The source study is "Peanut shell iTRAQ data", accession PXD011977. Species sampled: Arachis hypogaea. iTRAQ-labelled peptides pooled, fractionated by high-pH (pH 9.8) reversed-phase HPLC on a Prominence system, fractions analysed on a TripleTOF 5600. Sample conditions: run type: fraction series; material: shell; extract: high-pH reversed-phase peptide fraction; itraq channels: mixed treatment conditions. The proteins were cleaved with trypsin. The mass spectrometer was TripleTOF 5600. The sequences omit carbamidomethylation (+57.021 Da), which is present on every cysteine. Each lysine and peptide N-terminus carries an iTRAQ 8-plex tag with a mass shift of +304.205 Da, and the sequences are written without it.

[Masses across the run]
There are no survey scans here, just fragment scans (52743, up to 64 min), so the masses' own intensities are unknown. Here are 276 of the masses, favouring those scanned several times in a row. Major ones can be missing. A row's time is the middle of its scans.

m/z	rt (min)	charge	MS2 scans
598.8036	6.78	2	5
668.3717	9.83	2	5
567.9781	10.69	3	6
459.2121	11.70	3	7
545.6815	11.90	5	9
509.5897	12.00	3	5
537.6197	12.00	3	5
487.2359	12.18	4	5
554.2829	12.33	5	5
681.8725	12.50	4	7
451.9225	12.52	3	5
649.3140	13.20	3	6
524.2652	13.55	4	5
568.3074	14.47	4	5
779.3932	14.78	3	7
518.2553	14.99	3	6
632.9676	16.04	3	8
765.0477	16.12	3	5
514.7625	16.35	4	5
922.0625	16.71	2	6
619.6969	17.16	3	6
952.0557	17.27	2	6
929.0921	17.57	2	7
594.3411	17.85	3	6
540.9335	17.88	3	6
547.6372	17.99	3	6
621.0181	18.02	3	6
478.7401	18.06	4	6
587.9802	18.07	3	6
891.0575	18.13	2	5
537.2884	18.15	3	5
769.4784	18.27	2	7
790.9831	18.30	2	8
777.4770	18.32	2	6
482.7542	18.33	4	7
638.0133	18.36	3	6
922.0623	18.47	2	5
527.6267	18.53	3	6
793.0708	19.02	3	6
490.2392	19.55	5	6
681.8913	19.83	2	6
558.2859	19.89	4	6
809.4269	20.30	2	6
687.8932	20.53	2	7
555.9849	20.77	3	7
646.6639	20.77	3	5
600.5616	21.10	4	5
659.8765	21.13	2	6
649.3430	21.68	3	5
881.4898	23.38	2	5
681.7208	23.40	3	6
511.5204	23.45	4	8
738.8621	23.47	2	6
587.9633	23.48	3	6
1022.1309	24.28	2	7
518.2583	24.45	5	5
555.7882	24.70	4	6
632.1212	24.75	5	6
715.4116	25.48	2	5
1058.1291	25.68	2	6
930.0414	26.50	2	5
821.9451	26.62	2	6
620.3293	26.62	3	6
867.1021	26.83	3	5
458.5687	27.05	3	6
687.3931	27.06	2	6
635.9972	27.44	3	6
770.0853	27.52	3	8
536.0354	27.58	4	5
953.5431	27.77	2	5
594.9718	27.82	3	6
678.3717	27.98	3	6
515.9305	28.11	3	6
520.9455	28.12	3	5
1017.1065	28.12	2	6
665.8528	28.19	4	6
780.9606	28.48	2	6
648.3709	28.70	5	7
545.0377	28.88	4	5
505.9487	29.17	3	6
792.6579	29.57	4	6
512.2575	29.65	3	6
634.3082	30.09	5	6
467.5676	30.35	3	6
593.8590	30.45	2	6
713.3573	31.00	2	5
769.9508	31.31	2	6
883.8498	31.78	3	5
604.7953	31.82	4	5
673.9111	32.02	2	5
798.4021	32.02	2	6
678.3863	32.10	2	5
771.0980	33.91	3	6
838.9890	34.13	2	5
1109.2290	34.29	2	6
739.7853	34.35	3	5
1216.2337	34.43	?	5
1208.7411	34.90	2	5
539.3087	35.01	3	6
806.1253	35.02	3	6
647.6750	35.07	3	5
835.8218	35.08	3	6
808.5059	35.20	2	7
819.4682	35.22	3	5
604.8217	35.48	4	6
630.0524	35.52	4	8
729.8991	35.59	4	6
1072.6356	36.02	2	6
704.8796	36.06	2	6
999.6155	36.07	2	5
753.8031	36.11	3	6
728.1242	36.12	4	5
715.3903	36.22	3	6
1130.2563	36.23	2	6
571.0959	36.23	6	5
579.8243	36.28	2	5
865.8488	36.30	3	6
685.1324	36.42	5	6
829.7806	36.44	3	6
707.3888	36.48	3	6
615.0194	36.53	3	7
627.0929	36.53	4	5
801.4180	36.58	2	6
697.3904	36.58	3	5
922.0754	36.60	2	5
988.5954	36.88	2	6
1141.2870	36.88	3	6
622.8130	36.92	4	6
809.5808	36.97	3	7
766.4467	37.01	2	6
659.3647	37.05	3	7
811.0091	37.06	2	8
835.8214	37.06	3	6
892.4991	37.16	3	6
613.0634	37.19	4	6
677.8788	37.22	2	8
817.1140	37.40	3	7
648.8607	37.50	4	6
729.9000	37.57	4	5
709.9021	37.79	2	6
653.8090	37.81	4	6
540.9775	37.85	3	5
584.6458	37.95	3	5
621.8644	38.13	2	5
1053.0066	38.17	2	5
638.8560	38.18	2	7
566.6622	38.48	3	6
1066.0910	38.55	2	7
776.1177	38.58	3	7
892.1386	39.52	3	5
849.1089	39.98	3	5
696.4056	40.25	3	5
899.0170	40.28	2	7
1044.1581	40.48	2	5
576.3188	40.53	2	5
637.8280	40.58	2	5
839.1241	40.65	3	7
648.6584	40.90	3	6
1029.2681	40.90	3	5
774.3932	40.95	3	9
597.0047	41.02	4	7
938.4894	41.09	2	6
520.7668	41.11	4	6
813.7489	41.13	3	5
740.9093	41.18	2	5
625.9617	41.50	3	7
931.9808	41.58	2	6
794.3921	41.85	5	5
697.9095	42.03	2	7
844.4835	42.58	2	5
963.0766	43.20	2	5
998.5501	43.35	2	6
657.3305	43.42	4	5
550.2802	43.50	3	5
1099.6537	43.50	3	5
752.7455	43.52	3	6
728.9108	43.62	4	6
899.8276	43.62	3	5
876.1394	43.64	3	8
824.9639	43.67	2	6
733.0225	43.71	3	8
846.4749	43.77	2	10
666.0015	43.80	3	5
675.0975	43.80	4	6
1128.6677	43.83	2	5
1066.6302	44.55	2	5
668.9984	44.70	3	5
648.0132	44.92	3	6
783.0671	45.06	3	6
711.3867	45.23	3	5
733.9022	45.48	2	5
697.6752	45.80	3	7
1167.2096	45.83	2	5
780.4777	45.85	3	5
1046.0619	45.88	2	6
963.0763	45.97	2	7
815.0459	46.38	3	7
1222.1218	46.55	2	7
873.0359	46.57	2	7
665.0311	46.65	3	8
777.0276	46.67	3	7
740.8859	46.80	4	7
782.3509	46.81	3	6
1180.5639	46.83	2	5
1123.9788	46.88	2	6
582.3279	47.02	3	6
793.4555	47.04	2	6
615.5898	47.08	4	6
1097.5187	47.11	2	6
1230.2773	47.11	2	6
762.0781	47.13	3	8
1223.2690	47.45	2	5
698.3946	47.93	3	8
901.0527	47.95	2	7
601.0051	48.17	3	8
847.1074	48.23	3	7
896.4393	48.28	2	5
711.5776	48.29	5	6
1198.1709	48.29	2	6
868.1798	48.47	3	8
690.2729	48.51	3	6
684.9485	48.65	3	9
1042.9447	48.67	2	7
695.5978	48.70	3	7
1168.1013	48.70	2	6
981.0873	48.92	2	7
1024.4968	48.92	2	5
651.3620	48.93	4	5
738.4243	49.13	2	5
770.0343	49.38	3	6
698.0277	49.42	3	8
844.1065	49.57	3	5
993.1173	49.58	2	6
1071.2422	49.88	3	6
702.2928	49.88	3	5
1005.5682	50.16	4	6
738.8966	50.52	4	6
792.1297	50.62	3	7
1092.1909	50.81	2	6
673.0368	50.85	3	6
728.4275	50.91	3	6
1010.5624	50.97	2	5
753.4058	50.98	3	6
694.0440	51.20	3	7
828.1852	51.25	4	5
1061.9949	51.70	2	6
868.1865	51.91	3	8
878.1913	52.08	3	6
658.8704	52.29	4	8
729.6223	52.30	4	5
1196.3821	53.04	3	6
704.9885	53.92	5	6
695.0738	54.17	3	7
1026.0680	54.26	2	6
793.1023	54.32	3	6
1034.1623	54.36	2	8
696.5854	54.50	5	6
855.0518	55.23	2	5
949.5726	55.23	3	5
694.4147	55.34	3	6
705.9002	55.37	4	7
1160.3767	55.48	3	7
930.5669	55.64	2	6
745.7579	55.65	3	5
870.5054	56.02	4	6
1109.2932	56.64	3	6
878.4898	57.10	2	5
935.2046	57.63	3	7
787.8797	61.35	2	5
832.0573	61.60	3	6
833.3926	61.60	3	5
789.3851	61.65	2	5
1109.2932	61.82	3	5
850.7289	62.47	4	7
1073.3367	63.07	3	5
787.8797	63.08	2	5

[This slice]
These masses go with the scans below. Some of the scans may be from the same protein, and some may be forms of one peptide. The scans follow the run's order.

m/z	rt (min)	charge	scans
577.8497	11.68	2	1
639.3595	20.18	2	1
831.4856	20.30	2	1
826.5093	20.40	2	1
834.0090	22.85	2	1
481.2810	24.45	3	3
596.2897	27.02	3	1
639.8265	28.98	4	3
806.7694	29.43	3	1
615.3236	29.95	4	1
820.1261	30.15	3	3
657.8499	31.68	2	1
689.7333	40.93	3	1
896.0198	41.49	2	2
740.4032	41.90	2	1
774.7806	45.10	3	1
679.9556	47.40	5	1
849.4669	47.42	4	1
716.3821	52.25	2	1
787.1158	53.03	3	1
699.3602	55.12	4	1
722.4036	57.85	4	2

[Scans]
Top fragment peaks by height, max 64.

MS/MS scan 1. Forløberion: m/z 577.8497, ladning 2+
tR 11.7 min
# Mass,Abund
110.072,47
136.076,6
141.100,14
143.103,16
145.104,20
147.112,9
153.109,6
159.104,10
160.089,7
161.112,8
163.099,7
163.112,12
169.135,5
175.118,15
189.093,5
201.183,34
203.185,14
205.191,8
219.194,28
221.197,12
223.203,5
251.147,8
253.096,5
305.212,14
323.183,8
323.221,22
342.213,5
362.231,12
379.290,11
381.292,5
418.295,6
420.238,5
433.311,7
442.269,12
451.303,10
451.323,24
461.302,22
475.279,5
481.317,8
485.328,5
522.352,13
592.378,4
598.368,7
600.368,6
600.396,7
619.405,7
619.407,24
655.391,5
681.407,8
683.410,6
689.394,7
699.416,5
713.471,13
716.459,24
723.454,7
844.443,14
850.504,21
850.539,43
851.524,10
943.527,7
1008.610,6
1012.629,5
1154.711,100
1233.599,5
Best hit: no peptide assigned

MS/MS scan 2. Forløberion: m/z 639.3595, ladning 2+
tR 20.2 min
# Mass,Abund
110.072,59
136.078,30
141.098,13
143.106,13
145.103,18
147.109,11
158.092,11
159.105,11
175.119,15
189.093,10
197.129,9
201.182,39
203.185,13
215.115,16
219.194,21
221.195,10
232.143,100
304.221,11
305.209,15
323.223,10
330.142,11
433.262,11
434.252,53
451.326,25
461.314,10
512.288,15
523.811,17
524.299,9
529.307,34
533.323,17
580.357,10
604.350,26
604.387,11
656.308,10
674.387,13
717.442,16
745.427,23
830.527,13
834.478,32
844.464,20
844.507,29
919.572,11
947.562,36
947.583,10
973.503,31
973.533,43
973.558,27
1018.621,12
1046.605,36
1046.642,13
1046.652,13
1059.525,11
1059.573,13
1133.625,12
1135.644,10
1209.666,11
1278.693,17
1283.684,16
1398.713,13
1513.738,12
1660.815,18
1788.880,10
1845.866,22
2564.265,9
Best hit: EVALLTDGR
Probability: 0.99
Other candidates: none
From: dihydroxy-acid dehydratase (Ahy_A04g021271, A0A445DJW8)
Ion assignments: 158.092 -> y1-17, 175.119 -> y1, 215.115 -> y2-17, 232.143 -> y2, 330.142 -> y3-17, 434.252 -> b1, 533.323 -> b2, 604.350 -> b3, 674.387 -> y6, 717.442 -> b4, 745.427 -> y7, 830.527 -> b5, 1046.605 -> b7

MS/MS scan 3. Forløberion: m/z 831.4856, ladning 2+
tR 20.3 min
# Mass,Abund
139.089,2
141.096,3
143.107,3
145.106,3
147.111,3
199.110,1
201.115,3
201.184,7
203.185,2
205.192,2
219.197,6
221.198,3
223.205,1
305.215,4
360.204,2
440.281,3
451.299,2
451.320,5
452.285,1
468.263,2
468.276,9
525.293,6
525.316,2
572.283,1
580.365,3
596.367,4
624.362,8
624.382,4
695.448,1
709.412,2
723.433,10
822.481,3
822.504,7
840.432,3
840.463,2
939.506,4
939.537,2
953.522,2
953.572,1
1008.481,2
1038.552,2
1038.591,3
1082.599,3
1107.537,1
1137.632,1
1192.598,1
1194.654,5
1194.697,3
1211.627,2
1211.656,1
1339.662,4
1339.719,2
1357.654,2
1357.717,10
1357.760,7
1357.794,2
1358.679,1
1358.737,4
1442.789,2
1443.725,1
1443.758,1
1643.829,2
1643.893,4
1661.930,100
Best hit: YGVVVMEEK
Probability: 0.99
Other candidates: none
From: mannose-1-phosphate guanylyltransferase (Ahy_A07g032032, A0A444YCY5)
Ion assignments: 305.215 -> cleaved tag, 440.281 -> a1, 451.320 -> y1, 468.276 -> b1, 525.293 -> b2, 580.365 -> y2, 596.367 -> a3, 624.362 -> b3, 709.412 -> y3, 723.433 -> b4, 822.481 -> prec-18^2, 822.504 -> b5, 840.432 -> y4, 939.506 -> y5, 1038.591 -> y6, 1082.599 -> b7, 1137.632 -> y7, 1194.654 -> y8, 1211.627 -> b8, 1661.930 -> prec

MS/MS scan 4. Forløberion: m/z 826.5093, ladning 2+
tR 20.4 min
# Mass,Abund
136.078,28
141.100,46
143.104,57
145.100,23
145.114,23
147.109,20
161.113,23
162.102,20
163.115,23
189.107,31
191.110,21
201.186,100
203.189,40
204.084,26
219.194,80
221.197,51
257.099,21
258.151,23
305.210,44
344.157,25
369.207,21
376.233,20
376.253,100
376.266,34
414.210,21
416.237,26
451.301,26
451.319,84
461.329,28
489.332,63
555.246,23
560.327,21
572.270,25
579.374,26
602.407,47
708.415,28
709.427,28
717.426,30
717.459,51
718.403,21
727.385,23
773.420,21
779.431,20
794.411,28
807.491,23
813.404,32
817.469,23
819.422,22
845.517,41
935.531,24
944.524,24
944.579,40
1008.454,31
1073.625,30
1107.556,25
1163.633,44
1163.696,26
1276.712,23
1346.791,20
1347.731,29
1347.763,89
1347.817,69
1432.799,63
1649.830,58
Best hit: AILDQVEQK
Probability: 0.99
Other candidates: none
From: Putative stilbene synthase 2 (P20077)
Ion assignments: 376.253 -> b1, 451.319 -> y1, 489.332 -> b2, 579.374 -> y2, 602.407 -> b3, 708.415 -> y3, 807.491 -> y4, 845.517 -> b5, 935.531 -> y5, 944.579 -> b6, 1073.625 -> b7

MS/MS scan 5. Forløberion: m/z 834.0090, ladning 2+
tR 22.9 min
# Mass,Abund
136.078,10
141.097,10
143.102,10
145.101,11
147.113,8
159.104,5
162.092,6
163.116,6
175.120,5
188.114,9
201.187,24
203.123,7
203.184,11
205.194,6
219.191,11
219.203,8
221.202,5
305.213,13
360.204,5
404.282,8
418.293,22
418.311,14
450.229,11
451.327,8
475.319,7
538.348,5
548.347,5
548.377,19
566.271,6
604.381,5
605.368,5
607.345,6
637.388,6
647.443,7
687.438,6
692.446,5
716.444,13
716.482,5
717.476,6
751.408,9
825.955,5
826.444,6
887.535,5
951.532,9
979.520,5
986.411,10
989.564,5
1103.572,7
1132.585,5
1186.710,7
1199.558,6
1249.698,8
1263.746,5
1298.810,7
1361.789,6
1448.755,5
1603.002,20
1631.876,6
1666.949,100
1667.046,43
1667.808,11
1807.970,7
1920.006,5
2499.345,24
Best hit: IWM[+15.9949]TVPAPK
Probability: 0.90
Other candidates: none
From: Aldehyde dehydrogenase family 7 member A1 (Ahy_B03g065343, A0A445A1D6)
Ion assignments: 305.213 -> cleaved tag, 418.293 -> b1, 451.327 -> y1, 548.377 -> y2, 604.381 -> b2, 751.408 -> b3, 887.535 -> b5-64, 951.532 -> b5, 1249.698 -> y8

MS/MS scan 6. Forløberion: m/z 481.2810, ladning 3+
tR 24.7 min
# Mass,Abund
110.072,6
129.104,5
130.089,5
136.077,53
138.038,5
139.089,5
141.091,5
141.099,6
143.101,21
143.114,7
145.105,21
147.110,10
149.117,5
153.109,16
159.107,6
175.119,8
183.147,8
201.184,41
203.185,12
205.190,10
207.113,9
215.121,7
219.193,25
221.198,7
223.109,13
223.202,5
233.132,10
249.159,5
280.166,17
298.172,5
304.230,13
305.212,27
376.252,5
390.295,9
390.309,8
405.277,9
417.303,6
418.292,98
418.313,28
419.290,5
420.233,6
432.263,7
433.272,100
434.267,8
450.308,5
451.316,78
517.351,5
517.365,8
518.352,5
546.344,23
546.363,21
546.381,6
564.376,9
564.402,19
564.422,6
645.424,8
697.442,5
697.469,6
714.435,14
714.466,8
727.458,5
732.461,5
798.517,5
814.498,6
Best hit: no confident match

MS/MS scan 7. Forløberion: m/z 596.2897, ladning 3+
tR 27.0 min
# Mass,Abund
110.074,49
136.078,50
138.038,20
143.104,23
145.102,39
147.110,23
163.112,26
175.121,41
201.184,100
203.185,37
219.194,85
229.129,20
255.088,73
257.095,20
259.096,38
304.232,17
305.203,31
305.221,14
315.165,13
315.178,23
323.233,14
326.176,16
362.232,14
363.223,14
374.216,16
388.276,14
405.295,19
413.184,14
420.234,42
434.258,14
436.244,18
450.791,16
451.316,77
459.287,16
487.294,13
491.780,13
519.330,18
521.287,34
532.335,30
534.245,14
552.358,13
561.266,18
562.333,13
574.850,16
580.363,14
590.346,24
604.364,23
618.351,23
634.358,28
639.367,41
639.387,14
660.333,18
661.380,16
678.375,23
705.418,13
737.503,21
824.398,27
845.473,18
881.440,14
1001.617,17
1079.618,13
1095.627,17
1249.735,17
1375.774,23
Best hit: DTLADDSFMIQAR
Probability: 0.90
Other candidates: none
From: COP1-interacting protein 7 (Ahy_B08g092742, A0A444Y4K3)
Ion assignments: 175.121 -> y1, 229.129 -> y2-17, 374.216 -> y3, 420.234 -> b1, 487.294 -> y4, 521.287 -> b2, 618.351 -> y5, 705.418 -> b4

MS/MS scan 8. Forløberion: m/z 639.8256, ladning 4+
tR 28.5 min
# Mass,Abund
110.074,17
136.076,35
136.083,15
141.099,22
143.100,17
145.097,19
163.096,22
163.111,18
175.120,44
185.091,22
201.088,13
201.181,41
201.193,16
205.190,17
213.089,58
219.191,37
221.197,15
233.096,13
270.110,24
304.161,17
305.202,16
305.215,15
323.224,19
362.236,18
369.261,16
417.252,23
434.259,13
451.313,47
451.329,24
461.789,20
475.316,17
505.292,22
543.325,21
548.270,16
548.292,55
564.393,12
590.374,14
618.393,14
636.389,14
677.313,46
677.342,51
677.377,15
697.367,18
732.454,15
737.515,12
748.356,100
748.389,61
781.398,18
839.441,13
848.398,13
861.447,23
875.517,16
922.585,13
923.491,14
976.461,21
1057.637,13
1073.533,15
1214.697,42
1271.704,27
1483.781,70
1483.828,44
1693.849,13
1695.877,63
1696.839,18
Best hit: KGQYEGPDPDLAEMLER
Probability: 0.99
Other candidates: none
From: Katanin p60 ATPase-containing subunit A1 (KATNA1, A0A445CIK0)
Ion assignments: 136.076 -> immonium Y, 175.120 -> y1, 185.091 -> internal PD-28, 201.088 -> internal AE, 213.089 -> internal PD, 270.110 -> internal GPD, 304.161 -> y2, 369.261 -> b1^2, 417.252 -> y3, 543.325 -> b4^2, 548.292 -> y4, 677.342 -> y5, 737.515 -> b1, 748.356 -> y6, 839.441 -> b10-18^2, 861.447 -> y7, 922.585 -> b3, 976.461 -> y8, 1073.533 -> y9, 1214.697 -> b5, 1271.704 -> b6, 1483.781 -> b8, 1695.877 -> b10

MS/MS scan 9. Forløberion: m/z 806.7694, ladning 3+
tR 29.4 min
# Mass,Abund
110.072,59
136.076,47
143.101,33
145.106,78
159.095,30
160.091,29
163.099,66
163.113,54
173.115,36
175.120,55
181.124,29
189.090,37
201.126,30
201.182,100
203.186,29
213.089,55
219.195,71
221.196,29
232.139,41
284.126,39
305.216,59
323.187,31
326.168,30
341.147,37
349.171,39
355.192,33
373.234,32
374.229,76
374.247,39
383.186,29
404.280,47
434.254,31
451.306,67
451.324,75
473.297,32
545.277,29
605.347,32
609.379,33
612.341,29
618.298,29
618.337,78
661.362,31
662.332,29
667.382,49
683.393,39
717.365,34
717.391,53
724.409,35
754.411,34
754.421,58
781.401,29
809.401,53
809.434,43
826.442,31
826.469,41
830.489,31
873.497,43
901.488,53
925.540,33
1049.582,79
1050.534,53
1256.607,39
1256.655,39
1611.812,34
Best hit: VTSSFVSEDIPDAVSEK
Probability: 0.90
Other candidates: none
From: RNA polymerase II-associated protein (DS421_19g651050, A0A6B9V986)
Ion assignments: 305.216 -> cleaved tag, 404.280 -> b1, 451.324 -> y1, 667.382 -> y3, 826.469 -> b5, 925.540 -> b6, 1049.582 -> y7, 1256.655 -> b9

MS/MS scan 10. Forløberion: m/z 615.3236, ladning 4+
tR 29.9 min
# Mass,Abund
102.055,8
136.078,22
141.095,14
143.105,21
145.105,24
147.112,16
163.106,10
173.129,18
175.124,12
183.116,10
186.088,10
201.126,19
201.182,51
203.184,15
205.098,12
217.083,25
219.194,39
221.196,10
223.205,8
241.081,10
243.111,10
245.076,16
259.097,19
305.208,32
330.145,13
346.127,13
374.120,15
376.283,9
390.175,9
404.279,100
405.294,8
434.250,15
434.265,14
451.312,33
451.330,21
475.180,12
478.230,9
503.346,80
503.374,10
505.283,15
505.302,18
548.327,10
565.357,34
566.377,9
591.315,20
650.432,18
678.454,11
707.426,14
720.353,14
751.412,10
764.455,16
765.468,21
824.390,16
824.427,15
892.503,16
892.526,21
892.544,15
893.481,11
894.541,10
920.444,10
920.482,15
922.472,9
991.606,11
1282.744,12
Best hit: VVFGGQVTDEEVESLNK
Probability: 0.99
Other candidates: none
From: DUF4057 domain-containing protein (Ahy_A07g033531, A0A445C9H3)
Ion assignments: 102.055 -> immonium E, 305.208 -> cleaved tag, 374.120 -> internal DEE, 376.283 -> a1, 390.175 -> internal FGGQ, 404.279 -> b1, 451.312 -> y1, 503.346 -> b2, 548.327 -> y2-17, 565.357 -> y2, 678.454 -> y3, 707.426 -> b4, 764.455 -> b5, 765.468 -> y4, 892.526 -> b6, 991.606 -> b7

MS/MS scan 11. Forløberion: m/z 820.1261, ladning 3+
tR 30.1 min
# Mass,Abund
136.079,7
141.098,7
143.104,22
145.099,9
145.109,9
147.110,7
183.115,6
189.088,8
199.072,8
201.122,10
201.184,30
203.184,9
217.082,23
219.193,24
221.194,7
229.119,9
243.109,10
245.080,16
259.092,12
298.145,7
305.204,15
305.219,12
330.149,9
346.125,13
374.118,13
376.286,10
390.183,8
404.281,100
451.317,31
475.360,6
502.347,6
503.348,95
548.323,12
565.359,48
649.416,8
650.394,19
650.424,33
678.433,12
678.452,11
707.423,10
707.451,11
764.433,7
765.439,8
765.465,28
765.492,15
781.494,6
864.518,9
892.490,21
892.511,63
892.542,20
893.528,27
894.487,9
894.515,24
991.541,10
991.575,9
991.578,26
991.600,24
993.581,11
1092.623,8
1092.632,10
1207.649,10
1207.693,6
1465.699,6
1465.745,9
The same neutral mass as scan 10, in a different charge state and at about the same time. Recurring here: scan 10's b1, b2, b6, y1, y2, y3 and y4.
Best hit: VVFGGQVTDEEVESLNK
Probability: 0.99
Other candidates: none
From: DUF4057 domain-containing protein (Ahy_A07g033531, A0A445C9H3)
Ion assignments: 189.088 -> internal TD-28, 199.072 -> internal TD-18, 201.122 -> internal VT, 217.082 -> internal TD, 229.119 -> internal EV, 243.109 -> internal GGQ, 259.092 -> internal EE, 346.125 -> internal TDE, 374.118 -> internal DEE, 376.286 -> a1, 404.281 -> b1, 451.317 -> y1, 475.360 -> a2, 503.348 -> b2, 565.359 -> y2, 650.424 -> b3, 678.452 -> y3, 707.451 -> b4, 765.465 -> y4, 864.518 -> a6, 892.511 -> b6, 894.515 -> y5, 991.578 -> b7, 993.581 -> y6, 1092.632 -> b8, 1207.649 -> b9, 1465.745 -> b11

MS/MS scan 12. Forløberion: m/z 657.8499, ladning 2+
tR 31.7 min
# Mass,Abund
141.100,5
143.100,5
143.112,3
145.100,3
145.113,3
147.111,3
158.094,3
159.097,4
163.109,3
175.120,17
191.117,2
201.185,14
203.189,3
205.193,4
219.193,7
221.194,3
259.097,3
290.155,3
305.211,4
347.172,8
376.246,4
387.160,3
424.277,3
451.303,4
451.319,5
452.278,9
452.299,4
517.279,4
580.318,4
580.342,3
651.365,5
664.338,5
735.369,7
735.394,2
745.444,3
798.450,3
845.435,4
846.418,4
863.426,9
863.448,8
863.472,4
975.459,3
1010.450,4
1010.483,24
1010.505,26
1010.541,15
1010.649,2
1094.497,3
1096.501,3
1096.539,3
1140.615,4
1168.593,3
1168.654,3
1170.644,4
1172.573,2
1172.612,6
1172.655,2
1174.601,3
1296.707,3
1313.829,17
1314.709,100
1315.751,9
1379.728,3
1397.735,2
Best hit: FQAFLNDR
Probability: 0.99
Other candidates: none
From: Aminopeptidase (Ahy_A08g038721, A0A445BU74)
Ion assignments: 158.094 -> y1-17, 175.120 -> y1, 387.160 -> y3-17, 452.278 -> b1, 517.279 -> y4, 580.342 -> b2, 651.365 -> b3, 664.338 -> y5, 735.369 -> y6, 798.450 -> b4, 845.435 -> y7-18, 846.418 -> y7-17, 863.448 -> y7, 1140.615 -> b7

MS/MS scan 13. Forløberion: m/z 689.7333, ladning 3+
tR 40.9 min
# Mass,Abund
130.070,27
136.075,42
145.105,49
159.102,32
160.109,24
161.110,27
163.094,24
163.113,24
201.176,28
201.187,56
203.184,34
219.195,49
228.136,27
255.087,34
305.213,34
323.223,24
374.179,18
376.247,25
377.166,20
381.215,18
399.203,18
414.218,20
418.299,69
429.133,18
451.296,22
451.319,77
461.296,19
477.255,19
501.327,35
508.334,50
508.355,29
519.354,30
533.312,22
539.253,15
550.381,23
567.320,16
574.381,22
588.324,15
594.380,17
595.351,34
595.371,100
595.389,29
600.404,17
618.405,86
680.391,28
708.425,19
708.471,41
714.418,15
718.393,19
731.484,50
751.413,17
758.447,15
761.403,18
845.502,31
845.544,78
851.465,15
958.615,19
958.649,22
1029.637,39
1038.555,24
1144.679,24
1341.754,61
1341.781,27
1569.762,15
Best hit: LTVLNLADNTISGK
Probability: 0.99
Other candidates: none
From: Uncharacterized protein (Ahy_B08g091217, A0A444Y1M9)
Ion assignments: 305.213 -> cleaved tag, 418.299 -> b1, 451.319 -> y1, 501.327 -> b2-18, 508.334 -> y2, 519.354 -> b2, 595.371 -> y3, 600.404 -> b3-18, 618.405 -> b3, 731.484 -> b4, 845.544 -> b5, 958.615 -> b6, 1029.637 -> b7, 1038.555 -> y7, 1144.679 -> b8, 1341.781 -> b10-18

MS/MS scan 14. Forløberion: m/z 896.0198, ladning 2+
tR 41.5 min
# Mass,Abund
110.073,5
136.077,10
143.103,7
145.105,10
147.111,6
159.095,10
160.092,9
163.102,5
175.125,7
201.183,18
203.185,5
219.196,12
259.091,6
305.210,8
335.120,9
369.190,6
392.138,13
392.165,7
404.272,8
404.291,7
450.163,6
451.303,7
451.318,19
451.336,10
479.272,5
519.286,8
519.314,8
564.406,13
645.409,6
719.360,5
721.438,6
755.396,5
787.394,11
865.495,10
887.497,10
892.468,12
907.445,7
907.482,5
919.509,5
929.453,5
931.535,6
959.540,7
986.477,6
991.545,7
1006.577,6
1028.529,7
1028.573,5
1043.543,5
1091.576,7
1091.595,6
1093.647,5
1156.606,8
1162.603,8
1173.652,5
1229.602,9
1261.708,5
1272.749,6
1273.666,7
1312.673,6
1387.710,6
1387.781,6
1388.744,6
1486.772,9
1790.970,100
Best hit: VDVQNVIETLGSGR
Probability: 0.90
Other candidates: none
From: galactinol--sucrose galactosyltransferase (Ahy_B03g068695, A0A445AAQ5)
Ion assignments: 305.210 -> cleaved tag, 404.272 -> b1, 519.314 -> b2, 719.360 -> y7, 887.497 -> prec-17^2, 931.535 -> y9, 959.540 -> b6, 1028.529 -> y10-17, 1156.606 -> y11-17, 1387.710 -> y13, 1790.970 -> prec

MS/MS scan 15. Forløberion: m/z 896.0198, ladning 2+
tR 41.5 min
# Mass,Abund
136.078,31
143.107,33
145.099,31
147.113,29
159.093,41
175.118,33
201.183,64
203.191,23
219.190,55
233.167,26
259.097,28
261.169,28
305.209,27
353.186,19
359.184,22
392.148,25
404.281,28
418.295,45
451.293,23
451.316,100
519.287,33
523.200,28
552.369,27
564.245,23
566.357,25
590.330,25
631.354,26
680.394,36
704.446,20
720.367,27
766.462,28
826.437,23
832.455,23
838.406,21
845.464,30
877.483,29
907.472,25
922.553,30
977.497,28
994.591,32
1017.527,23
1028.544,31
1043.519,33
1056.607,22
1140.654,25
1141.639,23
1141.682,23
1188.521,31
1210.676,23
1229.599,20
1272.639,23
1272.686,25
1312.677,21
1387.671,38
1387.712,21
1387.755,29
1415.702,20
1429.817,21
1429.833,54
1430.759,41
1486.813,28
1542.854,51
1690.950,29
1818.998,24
Best hit: VDVQNVIETLGSGR
Probability: 0.90
Other candidates: none
From: galactinol--sucrose galactosyltransferase (Ahy_B03g068695, A0A445AAQ5)
Ion assignments: 175.118 -> y1, 404.281 -> b1, 590.330 -> y6, 832.455 -> y8, 1028.544 -> y10-17, 1272.686 -> y12, 1387.712 -> y13, 1542.854 -> b12-17

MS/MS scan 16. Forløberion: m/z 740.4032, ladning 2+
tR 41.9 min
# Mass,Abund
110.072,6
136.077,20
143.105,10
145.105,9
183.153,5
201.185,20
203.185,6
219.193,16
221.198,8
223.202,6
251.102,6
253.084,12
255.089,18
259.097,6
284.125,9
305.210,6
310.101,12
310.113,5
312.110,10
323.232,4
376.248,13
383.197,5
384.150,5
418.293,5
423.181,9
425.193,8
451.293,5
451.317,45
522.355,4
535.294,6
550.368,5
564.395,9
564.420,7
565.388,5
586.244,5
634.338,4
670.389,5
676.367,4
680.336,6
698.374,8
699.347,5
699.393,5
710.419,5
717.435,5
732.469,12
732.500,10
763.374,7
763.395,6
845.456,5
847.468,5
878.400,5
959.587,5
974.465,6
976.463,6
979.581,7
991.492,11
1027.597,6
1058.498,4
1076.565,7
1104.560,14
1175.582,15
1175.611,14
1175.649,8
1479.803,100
Best hit: ALLDELMGSAR
Probability: 0.90
Other candidates: none
From: Luc7-like protein (Ahy_B03g067536, A0A445A7D7)
Ion assignments: 305.210 -> cleaved tag, 376.248 -> b1, 634.338 -> y6, 717.435 -> b4, 763.374 -> y7, 878.400 -> y8, 959.587 -> b6, 974.465 -> y9-17, 991.492 -> y9, 1104.560 -> y10, 1479.803 -> prec

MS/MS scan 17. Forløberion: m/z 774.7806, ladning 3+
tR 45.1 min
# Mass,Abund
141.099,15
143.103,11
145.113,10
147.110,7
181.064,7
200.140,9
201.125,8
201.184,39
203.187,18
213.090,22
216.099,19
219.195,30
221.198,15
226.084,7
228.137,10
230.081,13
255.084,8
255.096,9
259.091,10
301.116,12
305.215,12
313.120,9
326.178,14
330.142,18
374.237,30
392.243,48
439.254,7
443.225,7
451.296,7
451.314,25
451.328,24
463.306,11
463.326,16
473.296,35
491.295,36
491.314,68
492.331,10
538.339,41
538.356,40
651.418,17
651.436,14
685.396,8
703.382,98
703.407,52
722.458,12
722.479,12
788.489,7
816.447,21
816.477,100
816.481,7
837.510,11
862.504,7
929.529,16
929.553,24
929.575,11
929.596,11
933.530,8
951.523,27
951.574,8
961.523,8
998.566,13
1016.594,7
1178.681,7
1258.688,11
Best hit: SVPDIISQNINDALSK
Probability: 0.99
Other candidates: none
From: Putative stilbene synthase 2 (P20077)
Ion assignments: 200.140 -> internal NI-28, 201.125 -> internal IS, 216.099 -> internal SQ, 228.137 -> internal NI, 301.116 -> internal NDA, 305.215 -> cleaved tag, 330.142 -> internal SQN, 392.243 -> b1, 439.254 -> internal PDII, 443.225 -> internal ISQN, 451.314 -> y1, 463.326 -> a2, 473.296 -> b2-18, 491.314 -> b2, 538.356 -> y2, 651.436 -> y3, 685.396 -> b4-18, 703.382 -> b4, 722.479 -> y4, 816.477 -> b5, 837.510 -> y5, 929.553 -> b6, 933.530 -> y6-18, 951.523 -> y6, 998.566 -> b7-18, 1016.594 -> b7, 1178.681 -> y8, 1258.688 -> b9

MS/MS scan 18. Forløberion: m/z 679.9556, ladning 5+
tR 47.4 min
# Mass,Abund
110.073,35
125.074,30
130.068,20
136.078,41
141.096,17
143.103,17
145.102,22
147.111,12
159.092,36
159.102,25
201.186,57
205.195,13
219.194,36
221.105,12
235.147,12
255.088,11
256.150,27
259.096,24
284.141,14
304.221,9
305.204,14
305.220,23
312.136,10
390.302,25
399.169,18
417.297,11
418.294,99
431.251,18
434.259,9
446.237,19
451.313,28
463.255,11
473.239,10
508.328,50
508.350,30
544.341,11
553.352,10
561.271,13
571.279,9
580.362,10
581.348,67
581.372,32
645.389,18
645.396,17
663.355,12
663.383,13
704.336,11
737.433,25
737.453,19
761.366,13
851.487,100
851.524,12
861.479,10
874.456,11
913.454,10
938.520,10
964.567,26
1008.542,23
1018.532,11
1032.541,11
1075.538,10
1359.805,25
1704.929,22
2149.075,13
Best hit: IYVGNLPWDVDN[+0.9840]GRLEQIFSEHGK
Probability: 0.65
Other candidates: IYVGNLPWDVDNGRLEQIFSEHGK via the M+1 peak 0.10
From: galactinol--sucrose galactosyltransferase (Ahy_B03g068695, A0A445AAQ5), if the peptide is right
Ion assignments under the best match: 110.073 -> immonium H, 136.078 -> immonium Y, 159.092 -> immonium W, 390.302 -> a1, 418.294 -> b1, 451.313 -> y1, 645.396 -> y3, 737.453 -> b4, 851.487 -> b5, 861.479 -> y5, 964.567 -> b6, 1008.542 -> y6, 1704.929 -> y12, 2149.075 -> y16

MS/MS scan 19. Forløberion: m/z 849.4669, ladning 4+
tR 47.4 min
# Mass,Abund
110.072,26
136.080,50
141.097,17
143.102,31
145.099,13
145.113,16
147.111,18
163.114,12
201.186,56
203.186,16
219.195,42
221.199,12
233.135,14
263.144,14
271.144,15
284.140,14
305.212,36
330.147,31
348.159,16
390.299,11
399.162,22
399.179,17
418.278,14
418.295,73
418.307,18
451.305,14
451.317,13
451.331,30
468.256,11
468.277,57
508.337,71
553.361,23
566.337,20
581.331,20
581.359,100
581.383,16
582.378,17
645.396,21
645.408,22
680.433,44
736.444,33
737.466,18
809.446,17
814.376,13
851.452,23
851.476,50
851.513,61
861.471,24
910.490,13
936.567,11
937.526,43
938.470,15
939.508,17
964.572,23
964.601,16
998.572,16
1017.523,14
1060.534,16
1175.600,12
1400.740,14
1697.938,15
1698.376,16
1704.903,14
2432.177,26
Best hit: IYVGNLPWDVDNGRLEQIFSEHGK
Probability: 0.90
Other candidates: none
From: galactinol--sucrose galactosyltransferase (Ahy_B03g068695, A0A445AAQ5)
Ion assignments: 110.072 -> immonium H, 305.212 -> cleaved tag, 390.299 -> a1, 399.162 -> internal PWD, 418.295 -> b1, 451.317 -> y1, 508.337 -> y2, 553.361 -> a2, 581.359 -> b2, 645.396 -> y3, 680.433 -> b3, 861.471 -> y5, 964.572 -> b6

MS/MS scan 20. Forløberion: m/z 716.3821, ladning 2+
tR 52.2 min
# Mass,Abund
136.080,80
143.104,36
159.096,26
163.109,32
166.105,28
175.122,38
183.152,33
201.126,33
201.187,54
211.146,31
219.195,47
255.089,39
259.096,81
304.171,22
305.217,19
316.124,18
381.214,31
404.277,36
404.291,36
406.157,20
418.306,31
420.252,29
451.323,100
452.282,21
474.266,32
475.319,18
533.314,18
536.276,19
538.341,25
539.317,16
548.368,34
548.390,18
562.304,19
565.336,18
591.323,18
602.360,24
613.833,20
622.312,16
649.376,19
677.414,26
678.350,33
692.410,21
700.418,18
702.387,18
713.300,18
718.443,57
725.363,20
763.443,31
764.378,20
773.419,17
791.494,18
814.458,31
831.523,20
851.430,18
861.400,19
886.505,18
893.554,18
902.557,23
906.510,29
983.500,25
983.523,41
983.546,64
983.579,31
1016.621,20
Best hit: no confident match

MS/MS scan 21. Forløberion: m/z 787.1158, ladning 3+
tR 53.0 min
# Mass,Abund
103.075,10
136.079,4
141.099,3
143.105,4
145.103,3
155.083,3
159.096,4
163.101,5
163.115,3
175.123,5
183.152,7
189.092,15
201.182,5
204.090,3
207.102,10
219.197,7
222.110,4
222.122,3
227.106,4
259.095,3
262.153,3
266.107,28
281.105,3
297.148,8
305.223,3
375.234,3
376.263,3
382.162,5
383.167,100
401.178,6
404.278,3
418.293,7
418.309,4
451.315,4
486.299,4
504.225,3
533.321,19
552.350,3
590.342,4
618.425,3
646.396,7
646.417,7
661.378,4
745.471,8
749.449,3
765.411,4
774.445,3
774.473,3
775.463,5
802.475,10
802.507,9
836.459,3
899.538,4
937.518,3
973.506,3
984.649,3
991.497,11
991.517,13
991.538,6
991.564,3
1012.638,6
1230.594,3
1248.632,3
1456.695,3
Best hit: LDLVGPIVEQPEYNLLSR
Probability: 0.99
Other candidates: none
From: Probable voltage-gated potassium channel subunit beta (Ahy_B02g059790, A0A445AHB6)
Ion assignments: 262.153 -> y2, 375.234 -> y3, 418.293 -> b1, 533.321 -> b2, 618.425 -> a3, 646.417 -> b3, 745.471 -> b4, 765.411 -> y6, 802.507 -> b5, 899.538 -> b6, 973.506 -> y8-18, 991.517 -> y8, 1012.638 -> b7, 1230.594 -> y10-18, 1248.632 -> y10

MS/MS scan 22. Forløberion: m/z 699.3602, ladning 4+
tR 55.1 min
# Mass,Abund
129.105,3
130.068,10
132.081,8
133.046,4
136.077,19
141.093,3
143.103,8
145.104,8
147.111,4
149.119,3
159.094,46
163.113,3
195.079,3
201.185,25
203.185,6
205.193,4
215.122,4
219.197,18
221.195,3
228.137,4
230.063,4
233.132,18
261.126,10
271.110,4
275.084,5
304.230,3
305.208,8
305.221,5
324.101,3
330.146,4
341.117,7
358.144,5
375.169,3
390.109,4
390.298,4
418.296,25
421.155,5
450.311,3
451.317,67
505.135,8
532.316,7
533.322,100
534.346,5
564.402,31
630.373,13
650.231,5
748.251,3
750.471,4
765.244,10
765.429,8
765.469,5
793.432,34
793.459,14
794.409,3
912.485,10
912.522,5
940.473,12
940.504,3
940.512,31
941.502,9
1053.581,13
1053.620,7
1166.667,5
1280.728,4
Best hit: IDPYFILNPYCNDDWLK
Probability: 0.99
Other candidates: none
From: Serine carboxypeptidase-like (Ahy_B02g060769, A0A445AJ95)
Ion assignments: 136.077 -> immonium Y, 159.094 -> immonium W, 324.101 -> internal YC, 390.109 -> internal CND, 390.298 -> a1, 418.296 -> b1, 421.155 -> internal PYC, 451.317 -> y1, 505.135 -> internal CNDD, 533.322 -> b2, 564.402 -> y2, 630.373 -> b3, 750.471 -> y3, 765.244 -> internal PYCNDD, 793.432 -> b4, 940.512 -> b5, 1053.581 -> b6, 1166.667 -> b7, 1280.728 -> b8

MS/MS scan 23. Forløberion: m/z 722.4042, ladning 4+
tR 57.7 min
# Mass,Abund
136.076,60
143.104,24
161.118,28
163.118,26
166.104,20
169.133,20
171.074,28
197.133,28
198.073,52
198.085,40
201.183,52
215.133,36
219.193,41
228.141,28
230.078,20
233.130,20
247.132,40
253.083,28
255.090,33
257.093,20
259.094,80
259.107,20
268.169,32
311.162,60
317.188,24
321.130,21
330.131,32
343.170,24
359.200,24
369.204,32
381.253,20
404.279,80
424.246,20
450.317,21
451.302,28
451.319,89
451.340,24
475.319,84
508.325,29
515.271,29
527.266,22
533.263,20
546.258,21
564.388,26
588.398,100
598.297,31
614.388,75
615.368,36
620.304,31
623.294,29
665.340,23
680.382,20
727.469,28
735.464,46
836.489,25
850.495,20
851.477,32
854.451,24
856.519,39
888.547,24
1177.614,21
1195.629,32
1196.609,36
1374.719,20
Best hit: VALFDSSGNPVAILNDIEIYK
Probability: 0.99
Other candidates: none
From: sulfate adenylyltransferase (Ahy_A09g042412, A0A445BFS0)
Ion assignments: 136.076 -> immonium Y, 404.279 -> b1, 451.319 -> y1, 475.319 -> b2, 588.398 -> b3, 614.388 -> y2, 727.469 -> y3, 735.464 -> b4, 850.495 -> b5, 856.519 -> y4, 1177.614 -> b9-18, 1195.629 -> b9, 1374.719 -> b11-17

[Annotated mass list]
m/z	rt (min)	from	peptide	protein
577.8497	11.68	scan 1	unlabelled	-
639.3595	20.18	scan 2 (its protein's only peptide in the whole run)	EVALLTDGR	dihydroxy-acid dehydratase (A0A445DJW8) (rests on one peptide)
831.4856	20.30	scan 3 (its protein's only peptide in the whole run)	YGVVVMEEK	mannose-1-phosphate guanylyltransferase (A0A444YCY5) (rests on one peptide)
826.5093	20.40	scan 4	AILDQVEQK	Putative stilbene synthase 2 (P20077)
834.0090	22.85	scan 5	IWM[+15.9949]TVPAPK	Aldehyde dehydrogenase family 7 member A1 (A0A445A1D6)
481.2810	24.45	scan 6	unlabelled	-
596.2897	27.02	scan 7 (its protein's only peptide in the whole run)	DTLADDSFMIQAR	COP1-interacting protein 7 (A0A444Y4K3) (rests on one peptide)
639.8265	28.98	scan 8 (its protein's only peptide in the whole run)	KGQYEGPDPDLAEMLER	KATNA1 (rests on one peptide)
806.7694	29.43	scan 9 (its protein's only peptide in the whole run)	VTSSFVSEDIPDAVSEK	RNA polymerase II-associated protein (A0A6B9V986) (rests on one peptide)
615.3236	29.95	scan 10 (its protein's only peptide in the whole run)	VVFGGQVTDEEVESLNK	DUF4057 domain-containing protein (A0A445C9H3) (rests on one peptide)
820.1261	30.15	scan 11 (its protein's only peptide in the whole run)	VVFGGQVTDEEVESLNK	DUF4057 domain-containing protein (A0A445C9H3) (rests on one peptide)
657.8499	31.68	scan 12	FQAFLNDR	Aminopeptidase (A0A445BU74)
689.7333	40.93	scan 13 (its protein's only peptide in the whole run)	LTVLNLADNTISGK	Uncharacterized protein (A0A444Y1M9) (rests on one peptide)
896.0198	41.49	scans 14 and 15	VDVQNVIETLGSGR	galactinol--sucrose galactosyltransferase (A0A445AAQ5)
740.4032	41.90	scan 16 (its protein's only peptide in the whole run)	ALLDELMGSAR	Luc7-like protein (A0A445A7D7) (rests on one peptide)
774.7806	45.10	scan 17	SVPDIISQNINDALSK	Putative stilbene synthase 2 (P20077)
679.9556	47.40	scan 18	IYVGNLPWDVDN[+0.9840]GRLEQIFSEHGK (uncertain)	galactinol--sucrose galactosyltransferase (A0A445AAQ5), if the peptide is right
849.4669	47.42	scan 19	IYVGNLPWDVDNGRLEQIFSEHGK	galactinol--sucrose galactosyltransferase (A0A445AAQ5)
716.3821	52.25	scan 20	unlabelled	-
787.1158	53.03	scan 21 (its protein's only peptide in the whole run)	LDLVGPIVEQPEYNLLSR	Probable voltage-gated potassium channel subunit beta (A0A445AHB6) (rests on one peptide)
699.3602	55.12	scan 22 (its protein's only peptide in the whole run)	IDPYFILNPYCNDDWLK	Serine carboxypeptidase-like (A0A445AJ95) (rests on one peptide)
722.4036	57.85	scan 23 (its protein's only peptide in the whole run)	VALFDSSGNPVAILNDIEIYK	sulfate adenylyltransferase (A0A445BFS0) (rests on one peptide)

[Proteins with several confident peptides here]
- Scans 4 and 17: 2 peptides of Putative stilbene synthase 2 (P20077). These scans cover residues 194-209 and 232-240 of its 313 residues.
- Scans 14, 15 and 19: 2 peptides of galactinol--sucrose galactosyltransferase (Ahy_B03g068695, A0A445AAQ5). These scans cover residues 401-414 and 1013-1036 of its 1095 residues. Scan 18 may belong here too.